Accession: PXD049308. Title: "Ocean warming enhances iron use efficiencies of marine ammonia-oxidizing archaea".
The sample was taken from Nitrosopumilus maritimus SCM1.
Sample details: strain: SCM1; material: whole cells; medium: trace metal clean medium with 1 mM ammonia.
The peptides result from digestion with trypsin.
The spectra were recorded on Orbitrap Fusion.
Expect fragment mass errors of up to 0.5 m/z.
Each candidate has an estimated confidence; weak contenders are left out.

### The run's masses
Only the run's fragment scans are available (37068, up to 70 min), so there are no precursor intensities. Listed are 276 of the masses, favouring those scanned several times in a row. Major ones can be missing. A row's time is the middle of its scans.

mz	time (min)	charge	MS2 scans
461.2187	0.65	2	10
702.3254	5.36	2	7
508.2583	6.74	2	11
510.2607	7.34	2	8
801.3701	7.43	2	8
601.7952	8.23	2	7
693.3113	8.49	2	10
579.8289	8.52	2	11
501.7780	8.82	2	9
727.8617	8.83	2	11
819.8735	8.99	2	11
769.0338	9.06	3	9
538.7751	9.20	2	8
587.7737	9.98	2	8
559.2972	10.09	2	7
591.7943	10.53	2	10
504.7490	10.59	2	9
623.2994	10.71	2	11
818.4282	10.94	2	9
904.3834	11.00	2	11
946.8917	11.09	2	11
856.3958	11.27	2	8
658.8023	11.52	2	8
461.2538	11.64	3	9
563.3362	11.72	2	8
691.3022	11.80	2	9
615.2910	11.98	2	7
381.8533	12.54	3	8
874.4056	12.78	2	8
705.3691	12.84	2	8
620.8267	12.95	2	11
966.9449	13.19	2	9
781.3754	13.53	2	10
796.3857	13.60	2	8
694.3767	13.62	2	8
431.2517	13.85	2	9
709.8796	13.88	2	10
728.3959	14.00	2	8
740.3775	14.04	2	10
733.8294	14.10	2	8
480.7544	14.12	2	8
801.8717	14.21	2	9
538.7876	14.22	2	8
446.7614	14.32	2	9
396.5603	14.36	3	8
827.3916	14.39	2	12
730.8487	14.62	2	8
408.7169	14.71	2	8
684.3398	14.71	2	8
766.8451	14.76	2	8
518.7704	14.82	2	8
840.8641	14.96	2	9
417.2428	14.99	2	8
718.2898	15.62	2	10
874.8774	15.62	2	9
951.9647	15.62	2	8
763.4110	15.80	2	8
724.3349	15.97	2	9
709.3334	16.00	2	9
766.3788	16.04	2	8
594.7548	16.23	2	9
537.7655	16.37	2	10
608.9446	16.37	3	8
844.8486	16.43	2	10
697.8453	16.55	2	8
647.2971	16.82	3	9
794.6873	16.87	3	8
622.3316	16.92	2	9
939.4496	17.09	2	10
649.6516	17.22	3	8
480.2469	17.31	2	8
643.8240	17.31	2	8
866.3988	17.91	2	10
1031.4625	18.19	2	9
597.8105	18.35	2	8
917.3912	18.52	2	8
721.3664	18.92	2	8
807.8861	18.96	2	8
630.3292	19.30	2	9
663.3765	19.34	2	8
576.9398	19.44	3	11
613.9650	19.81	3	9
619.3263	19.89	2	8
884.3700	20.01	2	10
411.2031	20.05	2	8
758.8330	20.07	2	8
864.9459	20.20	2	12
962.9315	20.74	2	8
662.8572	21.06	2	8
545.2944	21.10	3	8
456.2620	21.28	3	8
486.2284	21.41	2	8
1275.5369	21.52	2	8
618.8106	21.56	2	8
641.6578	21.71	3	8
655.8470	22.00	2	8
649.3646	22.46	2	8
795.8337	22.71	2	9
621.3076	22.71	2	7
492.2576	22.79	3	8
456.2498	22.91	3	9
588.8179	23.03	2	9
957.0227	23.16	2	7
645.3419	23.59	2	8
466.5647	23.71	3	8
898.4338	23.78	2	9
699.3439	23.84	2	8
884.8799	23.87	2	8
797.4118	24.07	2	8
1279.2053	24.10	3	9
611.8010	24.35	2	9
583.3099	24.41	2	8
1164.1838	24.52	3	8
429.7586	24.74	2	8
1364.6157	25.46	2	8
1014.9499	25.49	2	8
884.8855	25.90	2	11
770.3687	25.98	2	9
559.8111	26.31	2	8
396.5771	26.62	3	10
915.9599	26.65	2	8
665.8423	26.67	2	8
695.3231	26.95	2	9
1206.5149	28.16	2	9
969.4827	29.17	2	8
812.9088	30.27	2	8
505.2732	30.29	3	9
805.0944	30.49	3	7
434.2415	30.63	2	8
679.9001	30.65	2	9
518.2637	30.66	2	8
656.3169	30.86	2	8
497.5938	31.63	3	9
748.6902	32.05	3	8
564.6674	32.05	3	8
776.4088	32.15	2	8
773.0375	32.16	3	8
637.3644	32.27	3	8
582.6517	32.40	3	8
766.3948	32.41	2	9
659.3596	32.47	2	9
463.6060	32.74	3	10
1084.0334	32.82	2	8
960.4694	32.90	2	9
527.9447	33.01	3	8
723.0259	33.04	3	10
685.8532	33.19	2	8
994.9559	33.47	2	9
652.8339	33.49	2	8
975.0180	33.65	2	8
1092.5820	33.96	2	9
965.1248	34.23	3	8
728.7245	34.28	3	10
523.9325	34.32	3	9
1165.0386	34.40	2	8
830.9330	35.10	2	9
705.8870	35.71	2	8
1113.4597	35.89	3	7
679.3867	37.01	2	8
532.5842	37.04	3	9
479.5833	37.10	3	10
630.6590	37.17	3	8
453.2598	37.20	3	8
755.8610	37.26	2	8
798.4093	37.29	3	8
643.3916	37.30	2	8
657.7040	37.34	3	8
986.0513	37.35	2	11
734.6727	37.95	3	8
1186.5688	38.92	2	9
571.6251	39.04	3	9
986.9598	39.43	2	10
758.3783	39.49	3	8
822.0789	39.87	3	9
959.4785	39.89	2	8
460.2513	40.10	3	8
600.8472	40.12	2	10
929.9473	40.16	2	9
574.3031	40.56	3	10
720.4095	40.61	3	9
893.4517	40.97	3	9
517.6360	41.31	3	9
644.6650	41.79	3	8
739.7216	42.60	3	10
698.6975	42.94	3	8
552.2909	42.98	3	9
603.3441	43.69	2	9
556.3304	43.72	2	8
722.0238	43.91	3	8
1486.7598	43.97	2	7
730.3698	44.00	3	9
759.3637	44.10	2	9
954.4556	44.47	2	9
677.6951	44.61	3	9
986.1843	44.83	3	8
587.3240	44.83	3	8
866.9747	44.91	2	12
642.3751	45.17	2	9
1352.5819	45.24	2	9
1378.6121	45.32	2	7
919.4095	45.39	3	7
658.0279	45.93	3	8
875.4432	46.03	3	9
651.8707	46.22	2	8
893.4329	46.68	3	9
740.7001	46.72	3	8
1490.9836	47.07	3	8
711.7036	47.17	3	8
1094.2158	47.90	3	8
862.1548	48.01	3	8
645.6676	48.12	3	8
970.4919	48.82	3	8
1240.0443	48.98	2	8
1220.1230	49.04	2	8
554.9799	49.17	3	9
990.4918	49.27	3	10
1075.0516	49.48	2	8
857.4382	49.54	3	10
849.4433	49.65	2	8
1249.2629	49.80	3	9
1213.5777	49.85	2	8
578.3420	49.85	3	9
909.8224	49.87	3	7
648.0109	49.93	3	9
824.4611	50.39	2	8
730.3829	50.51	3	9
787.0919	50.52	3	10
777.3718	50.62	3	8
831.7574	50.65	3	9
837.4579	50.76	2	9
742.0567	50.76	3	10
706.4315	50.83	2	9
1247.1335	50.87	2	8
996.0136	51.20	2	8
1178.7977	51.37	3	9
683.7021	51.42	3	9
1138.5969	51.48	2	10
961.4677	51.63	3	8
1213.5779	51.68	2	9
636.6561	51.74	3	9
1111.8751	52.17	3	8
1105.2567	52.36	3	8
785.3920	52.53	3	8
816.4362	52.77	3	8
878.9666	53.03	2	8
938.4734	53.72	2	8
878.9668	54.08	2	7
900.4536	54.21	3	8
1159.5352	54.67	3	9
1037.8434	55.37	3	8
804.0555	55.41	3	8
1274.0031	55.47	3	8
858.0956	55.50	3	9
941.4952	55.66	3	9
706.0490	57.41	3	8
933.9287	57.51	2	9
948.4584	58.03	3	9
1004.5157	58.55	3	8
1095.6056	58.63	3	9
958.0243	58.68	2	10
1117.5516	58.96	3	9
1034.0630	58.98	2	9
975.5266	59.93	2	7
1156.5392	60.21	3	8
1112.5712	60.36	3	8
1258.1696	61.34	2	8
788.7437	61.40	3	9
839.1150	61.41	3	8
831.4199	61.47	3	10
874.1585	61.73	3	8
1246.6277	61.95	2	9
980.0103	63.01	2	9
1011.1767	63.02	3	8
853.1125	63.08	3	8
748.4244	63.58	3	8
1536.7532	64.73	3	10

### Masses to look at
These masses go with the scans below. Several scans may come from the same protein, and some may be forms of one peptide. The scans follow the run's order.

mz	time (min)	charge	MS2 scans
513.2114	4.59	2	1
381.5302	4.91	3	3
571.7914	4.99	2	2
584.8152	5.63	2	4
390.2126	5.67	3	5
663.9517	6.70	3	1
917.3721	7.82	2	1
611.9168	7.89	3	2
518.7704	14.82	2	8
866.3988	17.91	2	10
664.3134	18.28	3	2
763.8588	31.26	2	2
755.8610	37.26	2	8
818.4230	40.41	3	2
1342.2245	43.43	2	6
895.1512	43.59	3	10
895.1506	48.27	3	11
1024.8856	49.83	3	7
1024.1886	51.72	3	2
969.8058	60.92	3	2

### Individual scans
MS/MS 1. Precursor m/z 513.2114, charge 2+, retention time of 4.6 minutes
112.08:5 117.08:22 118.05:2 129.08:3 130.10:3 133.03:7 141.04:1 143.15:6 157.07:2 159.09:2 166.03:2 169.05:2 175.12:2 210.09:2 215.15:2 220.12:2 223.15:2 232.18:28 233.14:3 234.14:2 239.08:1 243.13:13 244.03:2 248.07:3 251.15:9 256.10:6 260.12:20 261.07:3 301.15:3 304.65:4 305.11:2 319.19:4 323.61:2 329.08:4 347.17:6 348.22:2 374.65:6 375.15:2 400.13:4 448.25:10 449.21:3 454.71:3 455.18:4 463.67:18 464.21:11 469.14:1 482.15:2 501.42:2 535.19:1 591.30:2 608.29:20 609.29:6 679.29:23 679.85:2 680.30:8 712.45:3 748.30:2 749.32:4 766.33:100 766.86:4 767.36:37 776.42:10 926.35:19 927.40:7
Fragment matches:
* 175.12 = y(1) +R
* 448.25 = y(4) +TDG
* 608.29 = y(5) +C(cam)
* 304.65 = y(5)^2+
* 766.33 = y(7) +SA
* 926.35 = y(8) +C(cam)
* 463.67 = y(8)^2+
* 260.12 = b(2) +VC(cam)
* 157.07 = y(1)-H2O
* 748.30 = y(7)-H2O
* 749.32 = y(7)-NH3
* 243.13 = b(2)-NH3
* 400.13 = b(4)-H2O
* 776.42 = b(7)-H2O
* 319.19 = a(3)
* 232.18 = y(2) or a(2)
* 679.29 = y(6) or b(6)
* 449.21 = y(4) isotope
* 609.29 = y(5) isotope
* 927.40 = y(8) isotope
Likeliest peptide: VC(cam)SAC(cam)TDGR 99%
From: Alcohol dehydrogenase zinc-binding domain protein (Nmar_1622, A9A640)

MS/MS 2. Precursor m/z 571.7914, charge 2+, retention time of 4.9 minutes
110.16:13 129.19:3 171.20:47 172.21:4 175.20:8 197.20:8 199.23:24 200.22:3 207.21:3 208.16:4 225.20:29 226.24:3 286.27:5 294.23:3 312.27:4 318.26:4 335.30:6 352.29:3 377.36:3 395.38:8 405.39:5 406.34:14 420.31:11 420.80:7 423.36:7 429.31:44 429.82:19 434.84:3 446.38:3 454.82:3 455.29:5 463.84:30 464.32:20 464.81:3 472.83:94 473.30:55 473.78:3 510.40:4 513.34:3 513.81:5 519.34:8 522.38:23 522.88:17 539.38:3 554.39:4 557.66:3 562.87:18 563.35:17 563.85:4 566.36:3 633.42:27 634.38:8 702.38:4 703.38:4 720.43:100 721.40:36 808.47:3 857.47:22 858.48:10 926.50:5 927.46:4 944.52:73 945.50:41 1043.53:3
Fragment matches:
* 175.20 = y(1) +R
* 335.30 = y(2) +C(cam)
* 406.34 = y(3) +A
* 519.34 = y(4) +L
* 633.42 = y(5) +N
* 720.43 = y(6) +S
* 857.47 = y(7) +H
* 429.31 = y(7)^2+
* 944.52 = y(8) +S
* 472.83 = y(8)^2+
* 1043.53 = y(9) +V
* 522.38 = y(9)^2+
* 199.23 = b(2) +VV
* 286.27 = b(3) +S
* 423.36 = b(4) +H
* 510.40 = b(5) +S
* 808.47 = b(8) +NLA
* 318.26 = y(2)-NH3
* 702.38 = y(6)-H2O
* 420.31 = y(7)-H2O^2+
* 926.50 = y(8)-H2O
* 463.84 = y(8)-H2O^2+
* 405.39 = b(4)-H2O
* 171.20 = a(2)
* 395.38 = a(4)
* 562.87 = p-H2O^2+
* 110.16 = immonium H
* 634.38 = y(5) isotope
* 721.40 = y(6) isotope
* 858.48 = y(7) isotope
* 945.50 = y(8) isotope
Likeliest peptide: VVSHSNLAC(cam)R 99%
From: Alcohol dehydrogenase zinc-binding domain protein (Nmar_1622, A9A640)

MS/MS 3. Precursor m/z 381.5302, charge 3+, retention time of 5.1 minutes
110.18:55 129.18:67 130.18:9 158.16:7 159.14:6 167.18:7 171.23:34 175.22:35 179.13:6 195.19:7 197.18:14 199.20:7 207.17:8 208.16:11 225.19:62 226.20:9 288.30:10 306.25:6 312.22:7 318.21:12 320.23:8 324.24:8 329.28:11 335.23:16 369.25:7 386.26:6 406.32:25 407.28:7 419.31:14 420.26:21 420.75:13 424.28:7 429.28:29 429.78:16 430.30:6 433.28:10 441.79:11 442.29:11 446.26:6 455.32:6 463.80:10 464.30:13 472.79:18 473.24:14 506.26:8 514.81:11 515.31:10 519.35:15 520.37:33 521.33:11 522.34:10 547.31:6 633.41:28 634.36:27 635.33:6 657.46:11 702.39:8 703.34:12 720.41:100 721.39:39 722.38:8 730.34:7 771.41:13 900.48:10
The same neutral mass as scan 2, at another charge and at about the same time. Shared peaks include scan 2's y(1), y(2), y(3), y(4), y(5), y(6), y(7)^2+ and y(8)^2+.
Fragment matches:
* 175.22 = y(1) +R
* 335.23 = y(2) +C(cam)
* 406.32 = y(3) +A
* 519.35 = y(4) +L
* 633.41 = y(5) +N
* 720.41 = y(6) +S
* 429.28 = y(7)^2+ +H
* 472.79 = y(8)^2+ +S
* 199.20 = b(2) +VV
* 369.25 = b(7)^2+
* 158.16 = y(1)-NH3
* 318.21 = y(2)-NH3
* 702.39 = y(6)-H2O
* 703.34 = y(6)-NH3
* 420.26 = y(7)-H2O^2+
* 463.80 = y(8)-H2O^2+
* 171.23 = a(2)
* 110.18 = immonium H
* 407.28 = y(3) isotope
* 721.39 = y(6) isotope
Likeliest peptide: VVSHSNLAC(cam)R 99%
From: Alcohol dehydrogenase zinc-binding domain protein (Nmar_1622, A9A640)

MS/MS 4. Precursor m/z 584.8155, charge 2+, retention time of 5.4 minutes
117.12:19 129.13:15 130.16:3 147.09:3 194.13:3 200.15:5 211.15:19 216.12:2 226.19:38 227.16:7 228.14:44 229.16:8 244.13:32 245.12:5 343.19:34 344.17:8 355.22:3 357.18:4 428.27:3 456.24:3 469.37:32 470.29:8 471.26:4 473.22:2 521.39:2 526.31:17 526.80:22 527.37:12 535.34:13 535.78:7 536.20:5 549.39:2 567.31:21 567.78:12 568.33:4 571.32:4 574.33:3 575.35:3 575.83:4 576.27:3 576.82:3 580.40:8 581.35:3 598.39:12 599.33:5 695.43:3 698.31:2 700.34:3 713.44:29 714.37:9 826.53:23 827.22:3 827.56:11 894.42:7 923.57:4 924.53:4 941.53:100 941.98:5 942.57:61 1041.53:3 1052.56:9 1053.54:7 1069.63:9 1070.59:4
Fragment matches:
* 147.09 = y(1) +K
* 244.13 = y(2) +P
* 469.37 = y(4) +PK
* 598.39 = y(5) +E
* 713.44 = y(6) +D
* 357.18 = y(6)^2+
* 826.53 = y(7) +I
* 941.53 = y(8) +D
* 1069.63 = y(9) +Q
* 535.34 = y(9)^2+
* 228.14 = b(2) +VQ
* 343.19 = b(3) +D
* 456.24 = b(4) +I
* 571.32 = b(5) +D
* 700.34 = b(6) +E
* 129.13 = y(1)-H2O
* 226.19 = y(2)-H2O
* 355.22 = y(3)-NH3
* 580.40 = y(5)-H2O
* 695.43 = y(6)-H2O
* 923.57 = y(8)-H2O
* 924.53 = y(8)-NH3
* 1052.56 = y(9)-NH3
* 526.31 = y(9)-H2O^2+
* 211.15 = b(2)-NH3
* 200.15 = a(2)
* 428.27 = a(4)
* 575.83 = p-H2O^2+
* 470.29 = y(4) isotope
* 599.33 = y(5) isotope
* 714.37 = y(6) isotope
* 1053.54 = y(9)-NH3 isotope
* 1070.59 = y(9) isotope
Likeliest peptide: VQDIDEPKPK 99%
From: Alcohol dehydrogenase zinc-binding domain protein (Nmar_1622, A9A640)

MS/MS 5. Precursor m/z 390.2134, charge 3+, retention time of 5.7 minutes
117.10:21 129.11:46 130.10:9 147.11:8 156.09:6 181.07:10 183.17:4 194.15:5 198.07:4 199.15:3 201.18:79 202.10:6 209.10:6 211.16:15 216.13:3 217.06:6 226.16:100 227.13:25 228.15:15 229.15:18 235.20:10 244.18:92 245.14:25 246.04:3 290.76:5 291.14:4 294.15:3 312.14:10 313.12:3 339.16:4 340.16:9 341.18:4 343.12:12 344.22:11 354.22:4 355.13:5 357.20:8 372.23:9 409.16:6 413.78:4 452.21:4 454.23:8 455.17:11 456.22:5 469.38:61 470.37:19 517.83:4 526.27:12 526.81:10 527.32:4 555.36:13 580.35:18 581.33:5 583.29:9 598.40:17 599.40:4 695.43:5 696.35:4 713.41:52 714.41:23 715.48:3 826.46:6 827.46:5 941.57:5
The same neutral mass as scan 4, in a different charge state and at about the same time. The peaks in common include that scan's y(1), y(2), y(4), y(5), y(6), y(6)^2+, y(7) and y(8).
Fragment matches:
* 147.11 = y(1) +K
* 244.18 = y(2) +P
* 372.23 = y(3) +K
* 469.38 = y(4) +P
* 235.20 = y(4)^2+
* 598.40 = y(5) +E
* 713.41 = y(6) +D
* 357.20 = y(6)^2+
* 826.46 = y(7) +I
* 413.78 = y(7)^2+
* 941.57 = y(8) +D
* 343.12 = b(3) +VQD
* 129.11 = y(1)-H2O
* 226.16 = y(2)-H2O
* 354.22 = y(3)-H2O
* 580.35 = y(5)-H2O
* 695.43 = y(6)-H2O
* 526.27 = y(9)-H2O^2+
* 211.16 = b(2)-NH3
* 470.37 = y(4) isotope
* 599.40 = y(5) isotope
* 714.41 = y(6) isotope
Likeliest peptide: VQDIDEPKPK 99%
From: Alcohol dehydrogenase zinc-binding domain protein (Nmar_1622, A9A640)

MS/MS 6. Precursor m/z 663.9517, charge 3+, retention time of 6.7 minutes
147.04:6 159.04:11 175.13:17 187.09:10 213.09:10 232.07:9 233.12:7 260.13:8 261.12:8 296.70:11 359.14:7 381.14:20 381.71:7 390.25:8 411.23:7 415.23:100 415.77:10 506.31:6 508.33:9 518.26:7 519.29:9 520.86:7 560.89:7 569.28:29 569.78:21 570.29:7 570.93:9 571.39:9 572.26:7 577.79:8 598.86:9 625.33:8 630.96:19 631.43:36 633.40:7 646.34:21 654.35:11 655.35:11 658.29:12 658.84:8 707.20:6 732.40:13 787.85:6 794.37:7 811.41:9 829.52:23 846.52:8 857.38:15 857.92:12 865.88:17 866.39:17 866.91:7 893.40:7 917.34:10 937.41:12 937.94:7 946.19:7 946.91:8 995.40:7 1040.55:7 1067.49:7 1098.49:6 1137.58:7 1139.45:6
Against scan 1, the neutral mass is about 964.43 Da heavier. Recurring here: that scan's b(2) and y(1). Shifted by that mass, divided by the ion's charge: scan 1's y(8)^2+ to 946.19 (y(15)^2+ here).
Fragment matches:
* 175.13 = y(1) +R
* 296.70 = y(4)^2+ +C(cam)TR
* 1139.45 = y(8)
* 598.86 = y(9)^2+ +G
* 865.88 = y(14)^2+
* 946.19 = y(15)^2+ +C(cam)
* 630.96 = y(15)^3+
* 260.13 = b(2) +VC(cam)
* 794.37 = b(7)
* 415.23 = y(3)-NH3
* 633.40 = b(11)-H2O^2+
* 232.07 = a(2)
* 658.29 = p-H2O^3+
Likeliest peptide: VC(cam)SAC(cam)TDGREFDC(cam)TRR 75%
From: Alcohol dehydrogenase zinc-binding domain protein (Nmar_1622, A9A640), if the peptide is right

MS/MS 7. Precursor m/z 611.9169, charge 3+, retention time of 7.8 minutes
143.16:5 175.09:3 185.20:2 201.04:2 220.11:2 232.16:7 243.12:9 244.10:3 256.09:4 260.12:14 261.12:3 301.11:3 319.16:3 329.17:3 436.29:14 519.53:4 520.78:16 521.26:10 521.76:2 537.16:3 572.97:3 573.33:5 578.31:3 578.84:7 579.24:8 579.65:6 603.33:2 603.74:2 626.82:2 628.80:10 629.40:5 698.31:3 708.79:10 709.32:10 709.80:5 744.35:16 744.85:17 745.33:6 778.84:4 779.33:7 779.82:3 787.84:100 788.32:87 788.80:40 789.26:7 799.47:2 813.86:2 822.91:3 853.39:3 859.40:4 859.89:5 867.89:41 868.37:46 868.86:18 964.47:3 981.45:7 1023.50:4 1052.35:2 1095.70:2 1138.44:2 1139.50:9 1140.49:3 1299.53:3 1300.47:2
Compared with scan 1, the neutral mass is about 808.32 Da heavier. Recurring here: scan 1's b(2) and y(1). Shifted by that mass, divided by the ion's charge: that scan's y(5)^2+ to 708.79 (y(11)^2+ here), y(8)^2+ to 867.89 (y(14)^2+ here).
Fragment matches:
* 175.09 = y(1) +R
* 436.29 = y(3) +C(cam)T
* 698.31 = y(5) +FD
* 520.78 = y(8)^2+ +GRE
* 628.80 = y(10)^2+ +TD
* 708.79 = y(11)^2+ +C(cam)
* 744.35 = y(12)^2+ +A
* 787.84 = y(13)^2+ +S
* 867.89 = y(14)^2+ +C(cam)
* 579.24 = y(14)^3+
* 260.12 = b(2) +VC(cam)
* 243.12 = b(2)-NH3
* 329.17 = b(3)-H2O
* 232.16 = a(2)
* 319.16 = a(3)
Likeliest peptide: VC(cam)SAC(cam)TDGREFDC(cam)TR 99%
From: Alcohol dehydrogenase zinc-binding domain protein (Nmar_1622, A9A640)

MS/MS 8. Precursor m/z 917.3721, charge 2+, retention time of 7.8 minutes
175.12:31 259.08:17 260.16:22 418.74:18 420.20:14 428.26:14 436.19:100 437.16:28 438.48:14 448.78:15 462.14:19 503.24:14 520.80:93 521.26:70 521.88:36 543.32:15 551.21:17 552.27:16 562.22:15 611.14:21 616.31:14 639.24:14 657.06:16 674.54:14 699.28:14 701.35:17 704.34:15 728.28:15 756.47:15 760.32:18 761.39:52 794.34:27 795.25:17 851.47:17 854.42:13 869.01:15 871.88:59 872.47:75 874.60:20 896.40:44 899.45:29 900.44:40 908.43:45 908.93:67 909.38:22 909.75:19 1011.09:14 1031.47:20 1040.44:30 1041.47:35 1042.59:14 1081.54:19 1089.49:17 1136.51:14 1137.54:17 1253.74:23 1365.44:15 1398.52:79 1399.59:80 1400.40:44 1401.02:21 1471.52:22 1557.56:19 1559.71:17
Same neutral mass as scan 7, at another charge and at about the same time. Recurring here: that scan's b(2), y(1), y(3) and y(8)^2+.
Fragment matches:
* 175.12 = y(1) +R
* 436.19 = y(3) +C(cam)T
* 551.21 = y(4) +D
* 1040.44 = y(8)
* 520.80 = y(8)^2+
* 260.16 = b(2) +VC(cam)
* 794.34 = b(7)
* 1136.51 = b(10) +GRE
* 1398.52 = b(12) +FD
* 259.08 = y(2)-NH3
* 1137.54 = y(9)-H2O
* 1557.56 = y(13)-NH3
* 908.43 = p-H2O^2+
* 437.16 = y(3) isotope
* 795.25 = b(7) isotope
Likeliest peptide: VC(cam)SAC(cam)TDGREFDC(cam)TR 99%
From: Alcohol dehydrogenase zinc-binding domain protein (Nmar_1622, A9A640)

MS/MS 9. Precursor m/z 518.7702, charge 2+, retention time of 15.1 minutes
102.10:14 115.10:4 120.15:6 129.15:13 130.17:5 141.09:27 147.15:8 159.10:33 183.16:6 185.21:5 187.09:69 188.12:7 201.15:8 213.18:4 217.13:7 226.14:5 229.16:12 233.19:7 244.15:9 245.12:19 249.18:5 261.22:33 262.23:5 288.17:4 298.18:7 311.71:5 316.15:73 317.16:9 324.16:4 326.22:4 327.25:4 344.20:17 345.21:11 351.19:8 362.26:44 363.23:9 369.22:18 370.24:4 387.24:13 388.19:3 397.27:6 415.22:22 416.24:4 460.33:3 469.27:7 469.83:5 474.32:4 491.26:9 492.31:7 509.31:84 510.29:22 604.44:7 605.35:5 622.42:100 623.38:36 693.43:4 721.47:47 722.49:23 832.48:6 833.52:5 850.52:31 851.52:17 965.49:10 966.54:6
Fragment matches:
* 147.15 = y(1) +K
* 261.22 = y(2) +N
* 362.26 = y(3) +T
* 509.31 = y(4) +F
* 622.42 = y(5) +I
* 311.71 = y(5)^2+
* 721.47 = y(6) +V
* 850.52 = y(7) +E
* 965.49 = y(8) +D
* 187.09 = b(2) +AD
* 316.15 = b(3) +E
* 415.22 = b(4) +V
* 129.15 = y(1)-H2O
* 244.15 = y(2)-NH3
* 344.20 = y(3)-H2O
* 491.26 = y(4)-H2O
* 604.44 = y(5)-H2O
* 832.48 = y(7)-H2O
* 298.18 = b(3)-H2O
* 397.27 = b(4)-H2O
* 159.10 = a(2)
* 288.17 = a(3)
* 387.24 = a(4)
* 120.15 = immonium F
* 363.23 = y(3) isotope
* 416.24 = b(4) isotope
* 623.38 = y(5) isotope
* 722.49 = y(6) isotope
* 851.52 = y(7) isotope
* 966.54 = y(8) isotope
Likeliest peptide: ADEVIFTNK 99%
From: Alcohol dehydrogenase zinc-binding domain protein (Nmar_1622, A9A640)

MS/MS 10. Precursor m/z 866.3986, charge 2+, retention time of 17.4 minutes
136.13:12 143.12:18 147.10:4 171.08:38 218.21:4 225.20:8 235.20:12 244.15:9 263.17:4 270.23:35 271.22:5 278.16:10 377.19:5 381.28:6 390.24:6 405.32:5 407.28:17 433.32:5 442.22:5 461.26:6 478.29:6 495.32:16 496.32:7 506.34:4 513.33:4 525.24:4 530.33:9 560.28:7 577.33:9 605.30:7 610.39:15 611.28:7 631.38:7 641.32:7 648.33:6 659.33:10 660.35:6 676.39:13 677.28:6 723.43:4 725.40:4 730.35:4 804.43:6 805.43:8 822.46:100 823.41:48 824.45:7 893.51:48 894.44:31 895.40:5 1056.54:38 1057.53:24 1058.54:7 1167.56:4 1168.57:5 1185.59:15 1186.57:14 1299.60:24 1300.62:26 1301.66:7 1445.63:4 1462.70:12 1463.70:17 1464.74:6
Fragment matches:
* 147.10 = y(1) +K
* 218.21 = y(2) +A
* 381.28 = y(3) +Y
* 495.32 = y(4) +N
* 610.39 = y(5) +D
* 725.40 = y(6) +D
* 822.46 = y(7) +P
* 893.51 = y(8) +A
* 1056.54 = y(9) +Y
* 1185.59 = y(10) +E
* 1299.60 = y(11) +N
* 1462.70 = y(12) +Y
* 171.08 = b(2) +AV
* 270.23 = b(3) +V
* 433.32 = b(4) +Y
* 676.39 = b(6) +NE
* 478.29 = y(4)-NH3
* 804.43 = y(7)-H2O
* 805.43 = y(7)-NH3
* 1167.56 = y(10)-H2O
* 1168.57 = y(10)-NH3
* 641.32 = y(11)-H2O^2+
* 1445.63 = y(12)-NH3
* 530.33 = b(5)-NH3
* 659.33 = b(6)-NH3
* 143.12 = a(2)
* 405.32 = a(4)
* 648.33 = a(6)
* 136.13 = immonium Y
* 496.32 = y(4) isotope
* 611.28 = y(5) isotope
* 677.28 = b(6) isotope
* 823.41 = y(7) isotope
* 894.44 = y(8) isotope
* 1057.53 = y(9) isotope
* 1186.57 = y(10) isotope
Likeliest peptide: AVVYNEYAPDDNYAK 99%
From: Alcohol dehydrogenase zinc-binding domain protein (Nmar_1622, A9A640)

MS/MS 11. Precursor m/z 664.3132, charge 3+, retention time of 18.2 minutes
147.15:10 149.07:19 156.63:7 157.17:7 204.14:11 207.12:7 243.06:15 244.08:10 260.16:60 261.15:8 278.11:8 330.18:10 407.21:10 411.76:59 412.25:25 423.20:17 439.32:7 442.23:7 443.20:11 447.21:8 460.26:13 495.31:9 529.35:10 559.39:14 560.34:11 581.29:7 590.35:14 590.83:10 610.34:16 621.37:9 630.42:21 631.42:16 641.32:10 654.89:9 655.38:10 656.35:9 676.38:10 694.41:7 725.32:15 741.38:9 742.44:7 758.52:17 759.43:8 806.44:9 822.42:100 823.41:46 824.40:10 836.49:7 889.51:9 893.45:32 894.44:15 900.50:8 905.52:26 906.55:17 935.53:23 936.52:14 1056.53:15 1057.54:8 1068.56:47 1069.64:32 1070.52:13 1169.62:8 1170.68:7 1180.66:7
Relative to scan 10, this peptide measures about 259.14 Da heavier. The peaks in common include that scan's y(1), y(4), y(5), y(6), y(7), y(8) and y(9). Shifted by that mass: scan 10's b(3) to 529.35 (b(5) here), b(6) to 935.53 (b(8) here).
Fragment matches:
* 147.15 = y(1) +K
* 495.31 = y(4) +NYA
* 610.34 = y(5) +D
* 725.32 = y(6) +D
* 822.42 = y(7) +P
* 411.76 = y(7)^2+
* 893.45 = y(8) +A
* 447.21 = y(8)^2+
* 1056.53 = y(9) +Y
* 260.16 = b(2) +MK
* 529.35 = b(5) +AVV
* 806.44 = b(7) +YN
* 935.53 = b(8) +E
* 1169.62 = b(10) +YA
* 641.32 = y(11)-H2O^2+
* 412.25 = b(4)-H2O
* 823.41 = y(7) isotope
* 894.44 = y(8) isotope
* 936.52 = b(8) isotope
* 1057.54 = y(9) isotope
* 1170.68 = b(10) isotope
Likeliest peptide: MKAVVYNEYAPDDNYAK 99%
From: Alcohol dehydrogenase zinc-binding domain protein (Nmar_1622, A9A640)

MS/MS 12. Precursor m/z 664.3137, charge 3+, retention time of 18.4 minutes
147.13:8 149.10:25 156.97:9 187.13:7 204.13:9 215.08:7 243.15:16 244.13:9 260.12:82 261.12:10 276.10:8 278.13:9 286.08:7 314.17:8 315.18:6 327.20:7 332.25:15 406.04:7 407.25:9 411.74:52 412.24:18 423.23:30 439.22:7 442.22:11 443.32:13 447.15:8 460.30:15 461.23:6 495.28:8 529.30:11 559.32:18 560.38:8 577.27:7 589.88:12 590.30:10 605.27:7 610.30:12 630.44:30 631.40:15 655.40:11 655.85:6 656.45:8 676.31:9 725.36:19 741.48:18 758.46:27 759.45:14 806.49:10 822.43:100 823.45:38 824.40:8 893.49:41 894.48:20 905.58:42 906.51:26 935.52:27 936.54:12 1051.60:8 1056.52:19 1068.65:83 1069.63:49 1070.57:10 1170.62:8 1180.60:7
Same precursor as scan 11 and at about the same time. Recurring here: scan 11's y(4), y(5), y(6), y(7), y(7)^2+, y(8), y(8)^2+ and y(9).
Fragment matches:
* 147.13 = y(1) +K
* 495.28 = y(4) +NYA
* 610.30 = y(5) +D
* 725.36 = y(6) +D
* 822.43 = y(7) +P
* 411.74 = y(7)^2+
* 893.49 = y(8) +A
* 447.15 = y(8)^2+
* 1056.52 = y(9) +Y
* 260.12 = b(2) +MK
* 806.49 = b(7)
* 935.52 = b(8) +E
* 243.15 = b(2)-NH3
* 314.17 = b(3)-NH3
* 412.24 = b(4)-H2O
* 823.45 = y(7) isotope
* 894.48 = y(8) isotope
* 936.54 = b(8) isotope
Likeliest peptide: MKAVVYNEYAPDDNYAK 98%
From: Alcohol dehydrogenase zinc-binding domain protein (Nmar_1622, A9A640)

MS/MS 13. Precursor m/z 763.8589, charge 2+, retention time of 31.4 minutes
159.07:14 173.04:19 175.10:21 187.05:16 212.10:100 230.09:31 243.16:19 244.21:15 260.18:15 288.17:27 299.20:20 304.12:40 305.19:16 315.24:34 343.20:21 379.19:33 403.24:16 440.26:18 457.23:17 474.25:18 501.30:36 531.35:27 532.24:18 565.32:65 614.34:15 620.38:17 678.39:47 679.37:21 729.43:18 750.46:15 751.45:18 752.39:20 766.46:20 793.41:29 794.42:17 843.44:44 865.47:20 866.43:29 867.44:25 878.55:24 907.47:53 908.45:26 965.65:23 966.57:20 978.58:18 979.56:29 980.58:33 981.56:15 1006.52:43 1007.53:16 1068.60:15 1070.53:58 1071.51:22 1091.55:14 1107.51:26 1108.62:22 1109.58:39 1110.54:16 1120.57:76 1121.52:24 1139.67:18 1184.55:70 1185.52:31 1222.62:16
Fragment matches:
* 175.10 = y(1) +R
* 379.19 = y(3) +GM(ox)
* 565.32 = y(4) +W
* 678.39 = y(5) +I
* 793.41 = y(6) +D
* 907.47 = y(7) +N
* 1070.53 = y(8) +Y
* 1184.55 = y(9) +N
* 230.09 = b(3) +ASA
* 343.20 = b(4) +L
* 457.23 = b(5) +N
* 620.38 = b(6) +Y
* 304.12 = y(2)-H2O
* 212.10 = b(3)-H2O
* 440.26 = b(5)-NH3
* 315.24 = a(4)
* 679.37 = y(5) isotope
* 794.42 = y(6) isotope
* 908.45 = y(7) isotope
* 1071.51 = y(8) isotope
* 1185.52 = y(9) isotope
Likeliest peptide: ASALNYNDIWGM(ox)R 99%
From: Alcohol dehydrogenase zinc-binding domain protein (Nmar_1622, A9A640)

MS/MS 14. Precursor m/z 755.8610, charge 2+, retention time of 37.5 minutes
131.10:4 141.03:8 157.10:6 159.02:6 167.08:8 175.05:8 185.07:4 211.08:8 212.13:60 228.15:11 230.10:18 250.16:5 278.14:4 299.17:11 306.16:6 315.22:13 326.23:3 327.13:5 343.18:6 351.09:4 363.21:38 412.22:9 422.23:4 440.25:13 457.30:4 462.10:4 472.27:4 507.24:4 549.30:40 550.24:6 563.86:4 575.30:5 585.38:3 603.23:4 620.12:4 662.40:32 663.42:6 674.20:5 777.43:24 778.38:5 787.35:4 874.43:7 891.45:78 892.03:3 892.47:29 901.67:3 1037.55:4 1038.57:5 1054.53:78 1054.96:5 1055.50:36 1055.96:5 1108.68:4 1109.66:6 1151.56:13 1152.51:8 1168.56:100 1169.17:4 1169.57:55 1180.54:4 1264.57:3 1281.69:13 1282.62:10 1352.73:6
Relative to scan 13, the neutral mass is about 16.00 Da lighter. The peaks in common include scan 13's b(3), b(4), b(5) and y(1). Moved by the same mass: scan 13's y(3) to 363.21, y(4) to 549.30, y(5) to 662.40, y(6) to 777.43, y(7) to 891.45.
Fragment matches:
* 175.05 = y(1) +R
* 306.16 = y(2) +M
* 363.21 = y(3) +G
* 549.30 = y(4) +W
* 662.40 = y(5) +I
* 777.43 = y(6) +D
* 891.45 = y(7) +N
* 1054.53 = y(8) +Y
* 1168.56 = y(9) +N
* 1281.69 = y(10) +L
* 1352.73 = y(11) +A
* 230.10 = b(3) +ASA
* 343.18 = b(4) +L
* 457.30 = b(5) +N
* 157.10 = y(1)-H2O
* 874.43 = y(7)-NH3
* 1037.55 = y(8)-NH3
* 1151.56 = y(9)-NH3
* 1264.57 = y(10)-NH3
* 141.03 = b(2)-H2O
* 212.13 = b(3)-H2O
* 326.23 = b(4)-NH3
* 440.25 = b(5)-NH3
* 603.23 = b(6)-NH3
* 131.10 = a(2)
* 315.22 = a(4)
* 550.24 = y(4) isotope
* 663.42 = y(5) isotope
* 778.38 = y(6) isotope
* 1152.51 = y(9)-NH3 isotope
* 1282.62 = y(10) isotope
Likeliest peptide: ASALNYNDIWGMR 99%
From: Alcohol dehydrogenase zinc-binding domain protein (Nmar_1622, A9A640)

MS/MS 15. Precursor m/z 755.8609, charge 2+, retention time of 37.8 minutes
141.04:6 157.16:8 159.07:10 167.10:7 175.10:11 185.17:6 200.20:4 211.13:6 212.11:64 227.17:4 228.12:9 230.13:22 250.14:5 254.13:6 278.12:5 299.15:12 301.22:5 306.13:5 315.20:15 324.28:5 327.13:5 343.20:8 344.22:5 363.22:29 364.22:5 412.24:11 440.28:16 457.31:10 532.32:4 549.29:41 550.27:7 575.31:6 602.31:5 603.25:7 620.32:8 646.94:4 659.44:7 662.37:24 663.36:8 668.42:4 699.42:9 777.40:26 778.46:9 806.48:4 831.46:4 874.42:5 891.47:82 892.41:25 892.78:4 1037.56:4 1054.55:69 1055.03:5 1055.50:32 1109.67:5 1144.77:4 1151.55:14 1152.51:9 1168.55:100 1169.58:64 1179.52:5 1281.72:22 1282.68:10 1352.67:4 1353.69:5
Same precursor as scan 14 and at about the same time. Shared peaks include scan 14's y(4), y(5), y(6), y(7), y(8), y(9), y(10) and y(11).
Fragment matches:
* 175.10 = y(1) +R
* 306.13 = y(2) +M
* 363.22 = y(3) +G
* 549.29 = y(4) +W
* 662.37 = y(5) +I
* 777.40 = y(6) +D
* 891.47 = y(7) +N
* 1054.55 = y(8) +Y
* 1168.55 = y(9) +N
* 1281.72 = y(10) +L
* 1352.67 = y(11) +A
* 230.13 = b(3) +ASA
* 343.20 = b(4) +L
* 457.31 = b(5) +N
* 620.32 = b(6) +Y
* 157.16 = y(1)-H2O
* 532.32 = y(4)-NH3
* 874.42 = y(7)-NH3
* 1037.56 = y(8)-NH3
* 1151.55 = y(9)-NH3
* 141.04 = b(2)-H2O
* 212.11 = b(3)-H2O
* 440.28 = b(5)-NH3
* 602.31 = b(6)-H2O
* 603.25 = b(6)-NH3
* 831.46 = b(8)-H2O
* 315.20 = a(4)
* 364.22 = y(3) isotope
* 550.27 = y(4) isotope
* 663.36 = y(5) isotope
* 778.46 = y(6) isotope
* 892.41 = y(7) isotope
* 1152.51 = y(9)-NH3 isotope
* 1169.58 = y(9) isotope
* 1282.68 = y(10) isotope
Likeliest peptide: ASALNYNDIWGMR 99%
From: Alcohol dehydrogenase zinc-binding domain protein (Nmar_1622, A9A640)

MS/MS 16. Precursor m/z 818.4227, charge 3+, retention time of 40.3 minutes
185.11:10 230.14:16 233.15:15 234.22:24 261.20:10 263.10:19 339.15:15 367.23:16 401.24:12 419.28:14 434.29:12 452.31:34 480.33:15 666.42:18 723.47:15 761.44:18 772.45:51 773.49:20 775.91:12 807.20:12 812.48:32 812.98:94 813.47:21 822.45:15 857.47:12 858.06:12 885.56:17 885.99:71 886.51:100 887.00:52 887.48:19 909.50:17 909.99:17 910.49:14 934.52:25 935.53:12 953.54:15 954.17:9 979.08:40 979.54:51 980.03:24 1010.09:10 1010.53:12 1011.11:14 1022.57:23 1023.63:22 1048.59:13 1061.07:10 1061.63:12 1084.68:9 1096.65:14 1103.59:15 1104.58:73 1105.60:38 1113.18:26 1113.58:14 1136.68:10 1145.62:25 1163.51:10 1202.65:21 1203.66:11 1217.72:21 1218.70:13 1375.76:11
Fragment matches:
* 234.22 = y(2) +SK
* 772.45 = y(7)
* 885.56 = y(8) +L
* 1022.57 = y(9) +H
* 857.47 = y(15)^2+
* 885.99 = y(16)^2+ +G
* 979.08 = y(17)^2+ +W
* 1163.51 = y(21)^2+
* 230.14 = b(2) +QT
* 1061.63 = b(10)
* 1061.07 = b(19)^2+
* 367.23 = b(4)-NH3
* 480.33 = b(5)-NH3
* 666.42 = b(6)-NH3
* 723.47 = b(7)-NH3 or y(19)^3+
* 775.91 = b(14)-H2O^2+ or y(21)^3+
* 812.48 = p-H2O^3+
* 773.49 = y(7) isotope
Likeliest peptide: QTGPLWGAYSEQIHLPEVNVSK 98%
From: Alcohol dehydrogenase zinc-binding domain protein (Nmar_1622, A9A640)

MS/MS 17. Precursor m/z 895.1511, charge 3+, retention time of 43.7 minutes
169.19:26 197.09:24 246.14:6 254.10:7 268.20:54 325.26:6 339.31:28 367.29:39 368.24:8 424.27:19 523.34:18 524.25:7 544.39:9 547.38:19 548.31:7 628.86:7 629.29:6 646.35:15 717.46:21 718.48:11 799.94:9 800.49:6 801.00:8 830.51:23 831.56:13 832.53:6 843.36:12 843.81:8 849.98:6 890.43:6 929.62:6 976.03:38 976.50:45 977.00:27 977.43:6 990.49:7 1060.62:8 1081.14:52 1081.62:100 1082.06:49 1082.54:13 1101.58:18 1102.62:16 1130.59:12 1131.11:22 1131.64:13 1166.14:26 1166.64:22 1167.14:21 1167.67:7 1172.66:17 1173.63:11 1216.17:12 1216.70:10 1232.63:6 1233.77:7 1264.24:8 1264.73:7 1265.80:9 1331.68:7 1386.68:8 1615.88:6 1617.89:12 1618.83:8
Fragment matches:
* 246.14 = y(2) +VK
* 547.38 = y(5) +GED
* 646.35 = y(6) +V
* 717.46 = y(7) +A
* 929.62 = y(9) +VI
* 1101.58 = y(11) +GD
* 1172.66 = y(12) +A
* 1386.68 = y(14) +DV
* 1617.89 = y(17) +SGS
* 976.03 = y(20)^2+ +PHV
* 1081.14 = y(22)^2+ +PL
* 1130.59 = y(23)^2+ +V
* 1166.14 = y(24)^2+ +A
* 1264.24 = y(26)^2+ +PV
* 843.36 = y(26)^3+
* 254.10 = b(3) +GVP
* 424.27 = b(5) +VA
* 523.34 = b(6) +V
* 367.29 = b(8)^2+ +PL
* 629.29 = y(6)-NH3
* 800.49 = y(17)-H2O^2+
* 849.98 = y(18)-H2O^2+
* 325.26 = a(4)
* 830.51 = y(8) or b(9)
* 524.25 = b(6) isotope
* 548.31 = y(5) isotope
* 718.48 = y(7) isotope
* 1102.62 = y(11) isotope
* 1173.63 = y(12) isotope
* 1618.83 = y(17) isotope
Likeliest peptide: GVPVAVPLPHVSGSDVAGDVIAVGEDVK 99%
From: Alcohol dehydrogenase zinc-binding domain protein (Nmar_1622, A9A640)

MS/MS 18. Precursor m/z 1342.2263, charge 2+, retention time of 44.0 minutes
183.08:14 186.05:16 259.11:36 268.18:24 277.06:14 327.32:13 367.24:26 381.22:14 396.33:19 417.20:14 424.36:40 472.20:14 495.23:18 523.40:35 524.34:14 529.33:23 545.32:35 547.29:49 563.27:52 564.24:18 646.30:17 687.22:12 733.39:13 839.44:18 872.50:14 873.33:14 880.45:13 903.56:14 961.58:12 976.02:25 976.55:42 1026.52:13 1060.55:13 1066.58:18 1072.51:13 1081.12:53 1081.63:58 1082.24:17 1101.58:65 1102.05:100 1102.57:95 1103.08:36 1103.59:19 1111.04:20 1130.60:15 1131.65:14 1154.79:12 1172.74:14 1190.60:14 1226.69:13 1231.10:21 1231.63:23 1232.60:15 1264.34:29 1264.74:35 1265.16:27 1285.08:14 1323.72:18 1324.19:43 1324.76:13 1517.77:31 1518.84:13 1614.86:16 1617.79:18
Same neutral mass as scan 17, at another charge and at about the same time. Shared peaks include that scan's y(6), y(11), y(12), y(17), y(20)^2+, y(22)^2+, y(23)^2+ and y(26)^2+.
Fragment matches:
* 547.29 = y(5)
* 646.30 = y(6) +V
* 1101.58 = y(11)
* 1172.74 = y(12) +A
* 1617.79 = y(17)
* 976.02 = y(20)^2+ +PHV
* 1081.12 = y(22)^2+ +PL
* 1130.60 = y(23)^2+ +V
* 1264.34 = y(26)^2+ +PVA
* 424.36 = b(5)
* 523.40 = b(6) +V
* 733.39 = b(8) +PL
* 1066.58 = b(11) +PHV
* 529.33 = y(5)-H2O
* 1026.52 = y(10)-H2O
* 396.33 = a(5)
* 524.34 = b(6) isotope
Likeliest peptide: GVPVAVPLPHVSGSDVAGDVIAVGEDVK 90%
From: Alcohol dehydrogenase zinc-binding domain protein (Nmar_1622, A9A640)

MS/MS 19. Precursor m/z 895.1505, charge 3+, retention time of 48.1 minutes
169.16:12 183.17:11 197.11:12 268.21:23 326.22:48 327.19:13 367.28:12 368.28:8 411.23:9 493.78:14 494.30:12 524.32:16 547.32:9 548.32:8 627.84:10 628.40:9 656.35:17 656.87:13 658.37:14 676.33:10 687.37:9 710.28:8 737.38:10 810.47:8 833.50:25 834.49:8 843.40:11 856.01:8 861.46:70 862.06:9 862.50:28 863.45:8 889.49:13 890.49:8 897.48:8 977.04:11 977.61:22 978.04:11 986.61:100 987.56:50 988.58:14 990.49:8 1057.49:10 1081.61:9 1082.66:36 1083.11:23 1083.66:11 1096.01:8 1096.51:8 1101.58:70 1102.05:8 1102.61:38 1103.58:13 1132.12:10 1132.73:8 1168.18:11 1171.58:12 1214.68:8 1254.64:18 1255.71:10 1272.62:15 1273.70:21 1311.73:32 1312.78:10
Same precursor as scan 17, but 4 min later. Shared peaks include that scan's y(5), y(11) and y(26)^3+.
Fragment matches:
* 547.32 = y(5)
* 1101.58 = y(11)
* 737.38 = y(15)^2+
* 843.40 = y(26)^3+
* 628.40 = y(6)-H2O
* 1254.64 = y(13)-NH3
* 889.49 = p-H2O^3+
* 1255.71 = y(13)-NH3 isotope
Likeliest peptide: GVPVAVPLPHVSGSDVAGDVIAVGEDVK 60%
From: Alcohol dehydrogenase zinc-binding domain protein (Nmar_1622, A9A640), if the peptide is right

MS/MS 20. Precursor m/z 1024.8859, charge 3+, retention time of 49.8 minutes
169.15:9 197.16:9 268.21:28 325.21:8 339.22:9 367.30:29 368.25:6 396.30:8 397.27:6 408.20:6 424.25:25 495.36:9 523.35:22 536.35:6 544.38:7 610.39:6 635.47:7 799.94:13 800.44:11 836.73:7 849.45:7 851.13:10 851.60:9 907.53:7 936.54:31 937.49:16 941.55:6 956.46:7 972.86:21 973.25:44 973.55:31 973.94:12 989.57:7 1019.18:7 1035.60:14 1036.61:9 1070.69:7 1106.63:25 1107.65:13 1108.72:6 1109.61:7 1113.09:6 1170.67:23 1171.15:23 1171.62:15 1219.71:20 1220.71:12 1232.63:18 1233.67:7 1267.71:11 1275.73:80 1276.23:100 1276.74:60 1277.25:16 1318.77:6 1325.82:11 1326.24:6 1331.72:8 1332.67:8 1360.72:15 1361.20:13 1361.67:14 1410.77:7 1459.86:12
Relative to scan 18, the neutral mass is about 389.20 Da heavier. Recurring here: that scan's b(5) and b(6). Moved by the same mass, divided by the ion's charge: scan 18's y(5) to 936.54 (y(8) here), y(6) to 1035.60 (y(9) here), y(20)^2+ to 1170.67 (y(23)^2+ here), y(22)^2+ to 1275.73 (y(25)^2+ here).
Fragment matches:
* 408.20 = y(3) +NFK
* 536.35 = y(4) +K
* 635.47 = y(5) +V
* 936.54 = y(8) +GED
* 1035.60 = y(9) +V
* 1106.63 = y(10) +A
* 1219.71 = y(11) +I
* 610.39 = y(11)^2+
* 1318.77 = y(12) +V
* 1170.67 = y(23)^2+
* 1275.73 = y(25)^2+ +PL
* 851.13 = y(25)^3+
* 1360.72 = y(27)^2+ +AV
* 907.53 = y(27)^3+
* 973.25 = y(29)^3+ +PV
* 424.25 = b(5)
* 523.35 = b(6) +V
* 1113.09 = y(22)-H2O^2+
* 325.21 = a(4)
* 396.30 = a(5)
* 495.36 = a(6)
* 937.49 = y(8) isotope
* 1036.61 = y(9) isotope
* 1107.65 = y(10) isotope
* 1220.71 = y(11) isotope
Likeliest peptide: GVPVAVPLPHVSGSDVAGDVIAVGEDVKNFK 90%
From: Alcohol dehydrogenase zinc-binding domain protein (Nmar_1622, A9A640)

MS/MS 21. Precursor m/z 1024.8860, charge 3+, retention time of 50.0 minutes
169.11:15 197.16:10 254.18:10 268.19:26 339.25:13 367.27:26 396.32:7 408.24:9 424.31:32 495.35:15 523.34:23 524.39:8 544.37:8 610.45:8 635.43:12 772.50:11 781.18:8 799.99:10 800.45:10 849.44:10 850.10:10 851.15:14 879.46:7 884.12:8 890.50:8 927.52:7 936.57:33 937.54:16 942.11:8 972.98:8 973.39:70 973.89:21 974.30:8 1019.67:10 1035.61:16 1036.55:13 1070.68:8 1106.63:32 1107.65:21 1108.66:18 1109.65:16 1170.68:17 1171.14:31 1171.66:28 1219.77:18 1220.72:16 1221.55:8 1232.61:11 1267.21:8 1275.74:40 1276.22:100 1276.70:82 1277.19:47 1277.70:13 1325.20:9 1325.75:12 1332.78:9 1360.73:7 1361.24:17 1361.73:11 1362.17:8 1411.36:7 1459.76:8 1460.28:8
Same precursor as scan 20 and at about the same time. Recurring here: that scan's y(10), y(11), y(11)^2+, y(23)^2+, y(25)^2+, y(25)^3+, y(27)^2+ and y(29)^3+.
Fragment matches:
* 408.24 = y(3) +NFK
* 635.43 = y(5) +VK
* 879.46 = y(7) +ED
* 936.57 = y(8) +G
* 1035.61 = y(9) +V
* 1106.63 = y(10) +A
* 1219.77 = y(11) +I
* 610.45 = y(11)^2+
* 1170.68 = y(23)^2+
* 1275.74 = y(25)^2+ +PL
* 851.15 = y(25)^3+
* 1325.20 = y(26)^2+ +V
* 884.12 = y(26)^3+
* 1360.73 = y(27)^2+ +A
* 972.98 = y(29)^3+ +PV
* 254.18 = b(3) +GVP
* 424.31 = b(5) +VA
* 523.34 = b(6) +V
* 927.52 = b(20)^2+
* 1019.67 = b(22)^2+ +IA
* 772.50 = y(15)-H2O^2+
* 396.32 = a(5)
* 495.35 = a(6)
* 524.39 = b(6) isotope
* 937.54 = y(8) isotope
* 1036.55 = y(9) isotope
* 1107.65 = y(10) isotope
* 1220.72 = y(11) isotope
Likeliest peptide: GVPVAVPLPHVSGSDVAGDVIAVGEDVKNFK 90%
From: Alcohol dehydrogenase zinc-binding domain protein (Nmar_1622, A9A640)

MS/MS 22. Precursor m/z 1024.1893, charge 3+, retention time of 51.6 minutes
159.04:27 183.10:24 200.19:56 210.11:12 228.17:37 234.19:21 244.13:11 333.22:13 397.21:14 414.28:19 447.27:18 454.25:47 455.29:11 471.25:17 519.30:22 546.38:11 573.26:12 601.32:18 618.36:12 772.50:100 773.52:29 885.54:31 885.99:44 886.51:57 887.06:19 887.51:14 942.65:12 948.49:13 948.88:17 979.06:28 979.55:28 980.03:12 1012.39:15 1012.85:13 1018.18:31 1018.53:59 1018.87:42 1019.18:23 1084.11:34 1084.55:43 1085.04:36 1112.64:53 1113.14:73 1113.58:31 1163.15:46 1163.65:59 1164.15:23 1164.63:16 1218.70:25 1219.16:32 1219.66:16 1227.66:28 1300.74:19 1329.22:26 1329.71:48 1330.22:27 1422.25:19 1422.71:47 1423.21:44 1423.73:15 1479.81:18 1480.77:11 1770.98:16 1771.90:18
Against scan 16, this peptide measures about 617.30 Da heavier. Recurring here: scan 16's y(2), y(7), y(8), y(16)^2+, y(17)^2+ and y(21)^2+.
Fragment matches:
* 234.19 = y(2) +SK
* 333.22 = y(3) +V
* 447.27 = y(4) +N
* 546.38 = y(5) +V
* 772.50 = y(7) +PE
* 885.54 = y(8) +L
* 1479.81 = y(13)
* 1770.98 = y(16) +GAY
* 885.99 = y(16)^2+
* 979.06 = y(17)^2+ +W
* 1084.11 = y(19)^2+ +PL
* 1112.64 = y(20)^2+ +G
* 1163.15 = y(21)^2+ +T
* 1329.22 = y(24)^2+ +GFQ
* 1422.25 = y(25)^2+ +W
* 948.88 = y(25)^3+
* 228.17 = b(2) +QV
* 414.28 = b(3) +W
* 471.25 = b(4) +G
* 618.36 = b(5) +F
* 210.11 = b(2)-H2O
* 397.21 = b(3)-NH3
* 454.25 = b(4)-NH3
* 601.32 = b(5)-NH3
* 200.19 = a(2)
* 1300.74 = b(11) or y(23)^2+
* 1018.53 = p-H2O^3+
* 159.04 = immonium W
* 455.29 = b(4)-NH3 isotope
* 773.52 = y(7) isotope
* 1480.77 = y(13) isotope
* 1771.90 = y(16) isotope
Likeliest peptide: QVWGFQTGPLWGAYSEQIHLPEVNVSK 99%
From: Alcohol dehydrogenase zinc-binding domain protein (Nmar_1622, A9A640)

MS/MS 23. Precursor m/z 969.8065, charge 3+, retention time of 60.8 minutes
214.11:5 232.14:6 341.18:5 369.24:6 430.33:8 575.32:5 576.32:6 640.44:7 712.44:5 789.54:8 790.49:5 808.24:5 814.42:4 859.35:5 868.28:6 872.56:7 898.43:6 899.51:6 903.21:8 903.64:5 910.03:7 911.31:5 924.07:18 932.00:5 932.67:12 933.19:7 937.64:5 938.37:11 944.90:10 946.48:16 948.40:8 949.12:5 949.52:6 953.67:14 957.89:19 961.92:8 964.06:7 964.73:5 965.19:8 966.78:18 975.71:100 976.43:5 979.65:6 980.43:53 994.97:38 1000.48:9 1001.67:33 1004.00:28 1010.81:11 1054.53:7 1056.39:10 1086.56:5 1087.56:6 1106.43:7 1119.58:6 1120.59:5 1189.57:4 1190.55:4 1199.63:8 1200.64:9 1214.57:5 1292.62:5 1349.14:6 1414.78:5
Fragment matches:
* 232.14 = y(2) +GR
* 575.32 = y(5) +MLV
* 712.44 = y(6) +H
* 898.43 = y(7) +W
* 1086.56 = y(9) +TS
* 1199.63 = y(10) +L
* 966.78 = y(18)^2+
* 1349.14 = y(25)^2+
* 976.43 = b(9)
* 1189.57 = b(12) +AAA
* 961.92 = b(19)^2+
* 214.11 = y(2)-H2O
* 789.54 = b(16)-H2O^2+
* 957.89 = y(18)-H2O^2+ or y(18)-NH3^2+
Likeliest peptide: IPDGVSYEDAAAASM(ox)TILTSWHMLVGR 90%
From: Alcohol dehydrogenase zinc-binding domain protein (Nmar_1622, A9A640)

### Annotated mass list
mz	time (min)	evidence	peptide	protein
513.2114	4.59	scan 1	VC(cam)SAC(cam)TDGR	Alcohol dehydrogenase zinc-binding domain protein (A9A640)
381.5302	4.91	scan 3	VVSHSNLAC(cam)R	Alcohol dehydrogenase zinc-binding domain protein (A9A640)
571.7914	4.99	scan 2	VVSHSNLAC(cam)R	Alcohol dehydrogenase zinc-binding domain protein (A9A640)
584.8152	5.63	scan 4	VQDIDEPKPK	Alcohol dehydrogenase zinc-binding domain protein (A9A640)
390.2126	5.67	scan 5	VQDIDEPKPK	Alcohol dehydrogenase zinc-binding domain protein (A9A640)
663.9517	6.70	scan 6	VC(cam)SAC(cam)TDGREFDC(cam)TRR (uncertain)	Alcohol dehydrogenase zinc-binding domain protein (A9A640), if the peptide is right
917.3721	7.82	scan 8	VC(cam)SAC(cam)TDGREFDC(cam)TR	Alcohol dehydrogenase zinc-binding domain protein (A9A640)
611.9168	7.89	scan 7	VC(cam)SAC(cam)TDGREFDC(cam)TR	Alcohol dehydrogenase zinc-binding domain protein (A9A640)
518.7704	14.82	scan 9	ADEVIFTNK	Alcohol dehydrogenase zinc-binding domain protein (A9A640)
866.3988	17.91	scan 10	AVVYNEYAPDDNYAK	Alcohol dehydrogenase zinc-binding domain protein (A9A640)
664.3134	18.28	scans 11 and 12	MKAVVYNEYAPDDNYAK	Alcohol dehydrogenase zinc-binding domain protein (A9A640)
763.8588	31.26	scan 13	ASALNYNDIWGM(ox)R	Alcohol dehydrogenase zinc-binding domain protein (A9A640)
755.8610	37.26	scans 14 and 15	ASALNYNDIWGMR	Alcohol dehydrogenase zinc-binding domain protein (A9A640)
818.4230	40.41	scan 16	QTGPLWGAYSEQIHLPEVNVSK	Alcohol dehydrogenase zinc-binding domain protein (A9A640)
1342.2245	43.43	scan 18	GVPVAVPLPHVSGSDVAGDVIAVGEDVK	Alcohol dehydrogenase zinc-binding domain protein (A9A640)
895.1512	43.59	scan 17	GVPVAVPLPHVSGSDVAGDVIAVGEDVK	Alcohol dehydrogenase zinc-binding domain protein (A9A640)
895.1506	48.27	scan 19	GVPVAVPLPHVSGSDVAGDVIAVGEDVK (uncertain)	Alcohol dehydrogenase zinc-binding domain protein (A9A640), if the peptide is right
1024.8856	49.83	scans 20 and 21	GVPVAVPLPHVSGSDVAGDVIAVGEDVKNFK	Alcohol dehydrogenase zinc-binding domain protein (A9A640)
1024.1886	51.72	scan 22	QVWGFQTGPLWGAYSEQIHLPEVNVSK	Alcohol dehydrogenase zinc-binding domain protein (A9A640)
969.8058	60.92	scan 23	IPDGVSYEDAAAASM(ox)TILTSWHMLVGR	Alcohol dehydrogenase zinc-binding domain protein (A9A640)

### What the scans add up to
- Scans 1, 2, 3, 4, 5, 7, 8, 9, 10, 11, 12, 13, 14, 15, 16, 17, 18, 20, 21, 22 and 23: 13 peptides of Alcohol dehydrogenase zinc-binding domain protein (Nmar_1622, A9A640). These scans cover residues 1-17, 21-83, 88-112 and 114-167 of its 358 residues. Scans 6 and 19 may belong here too.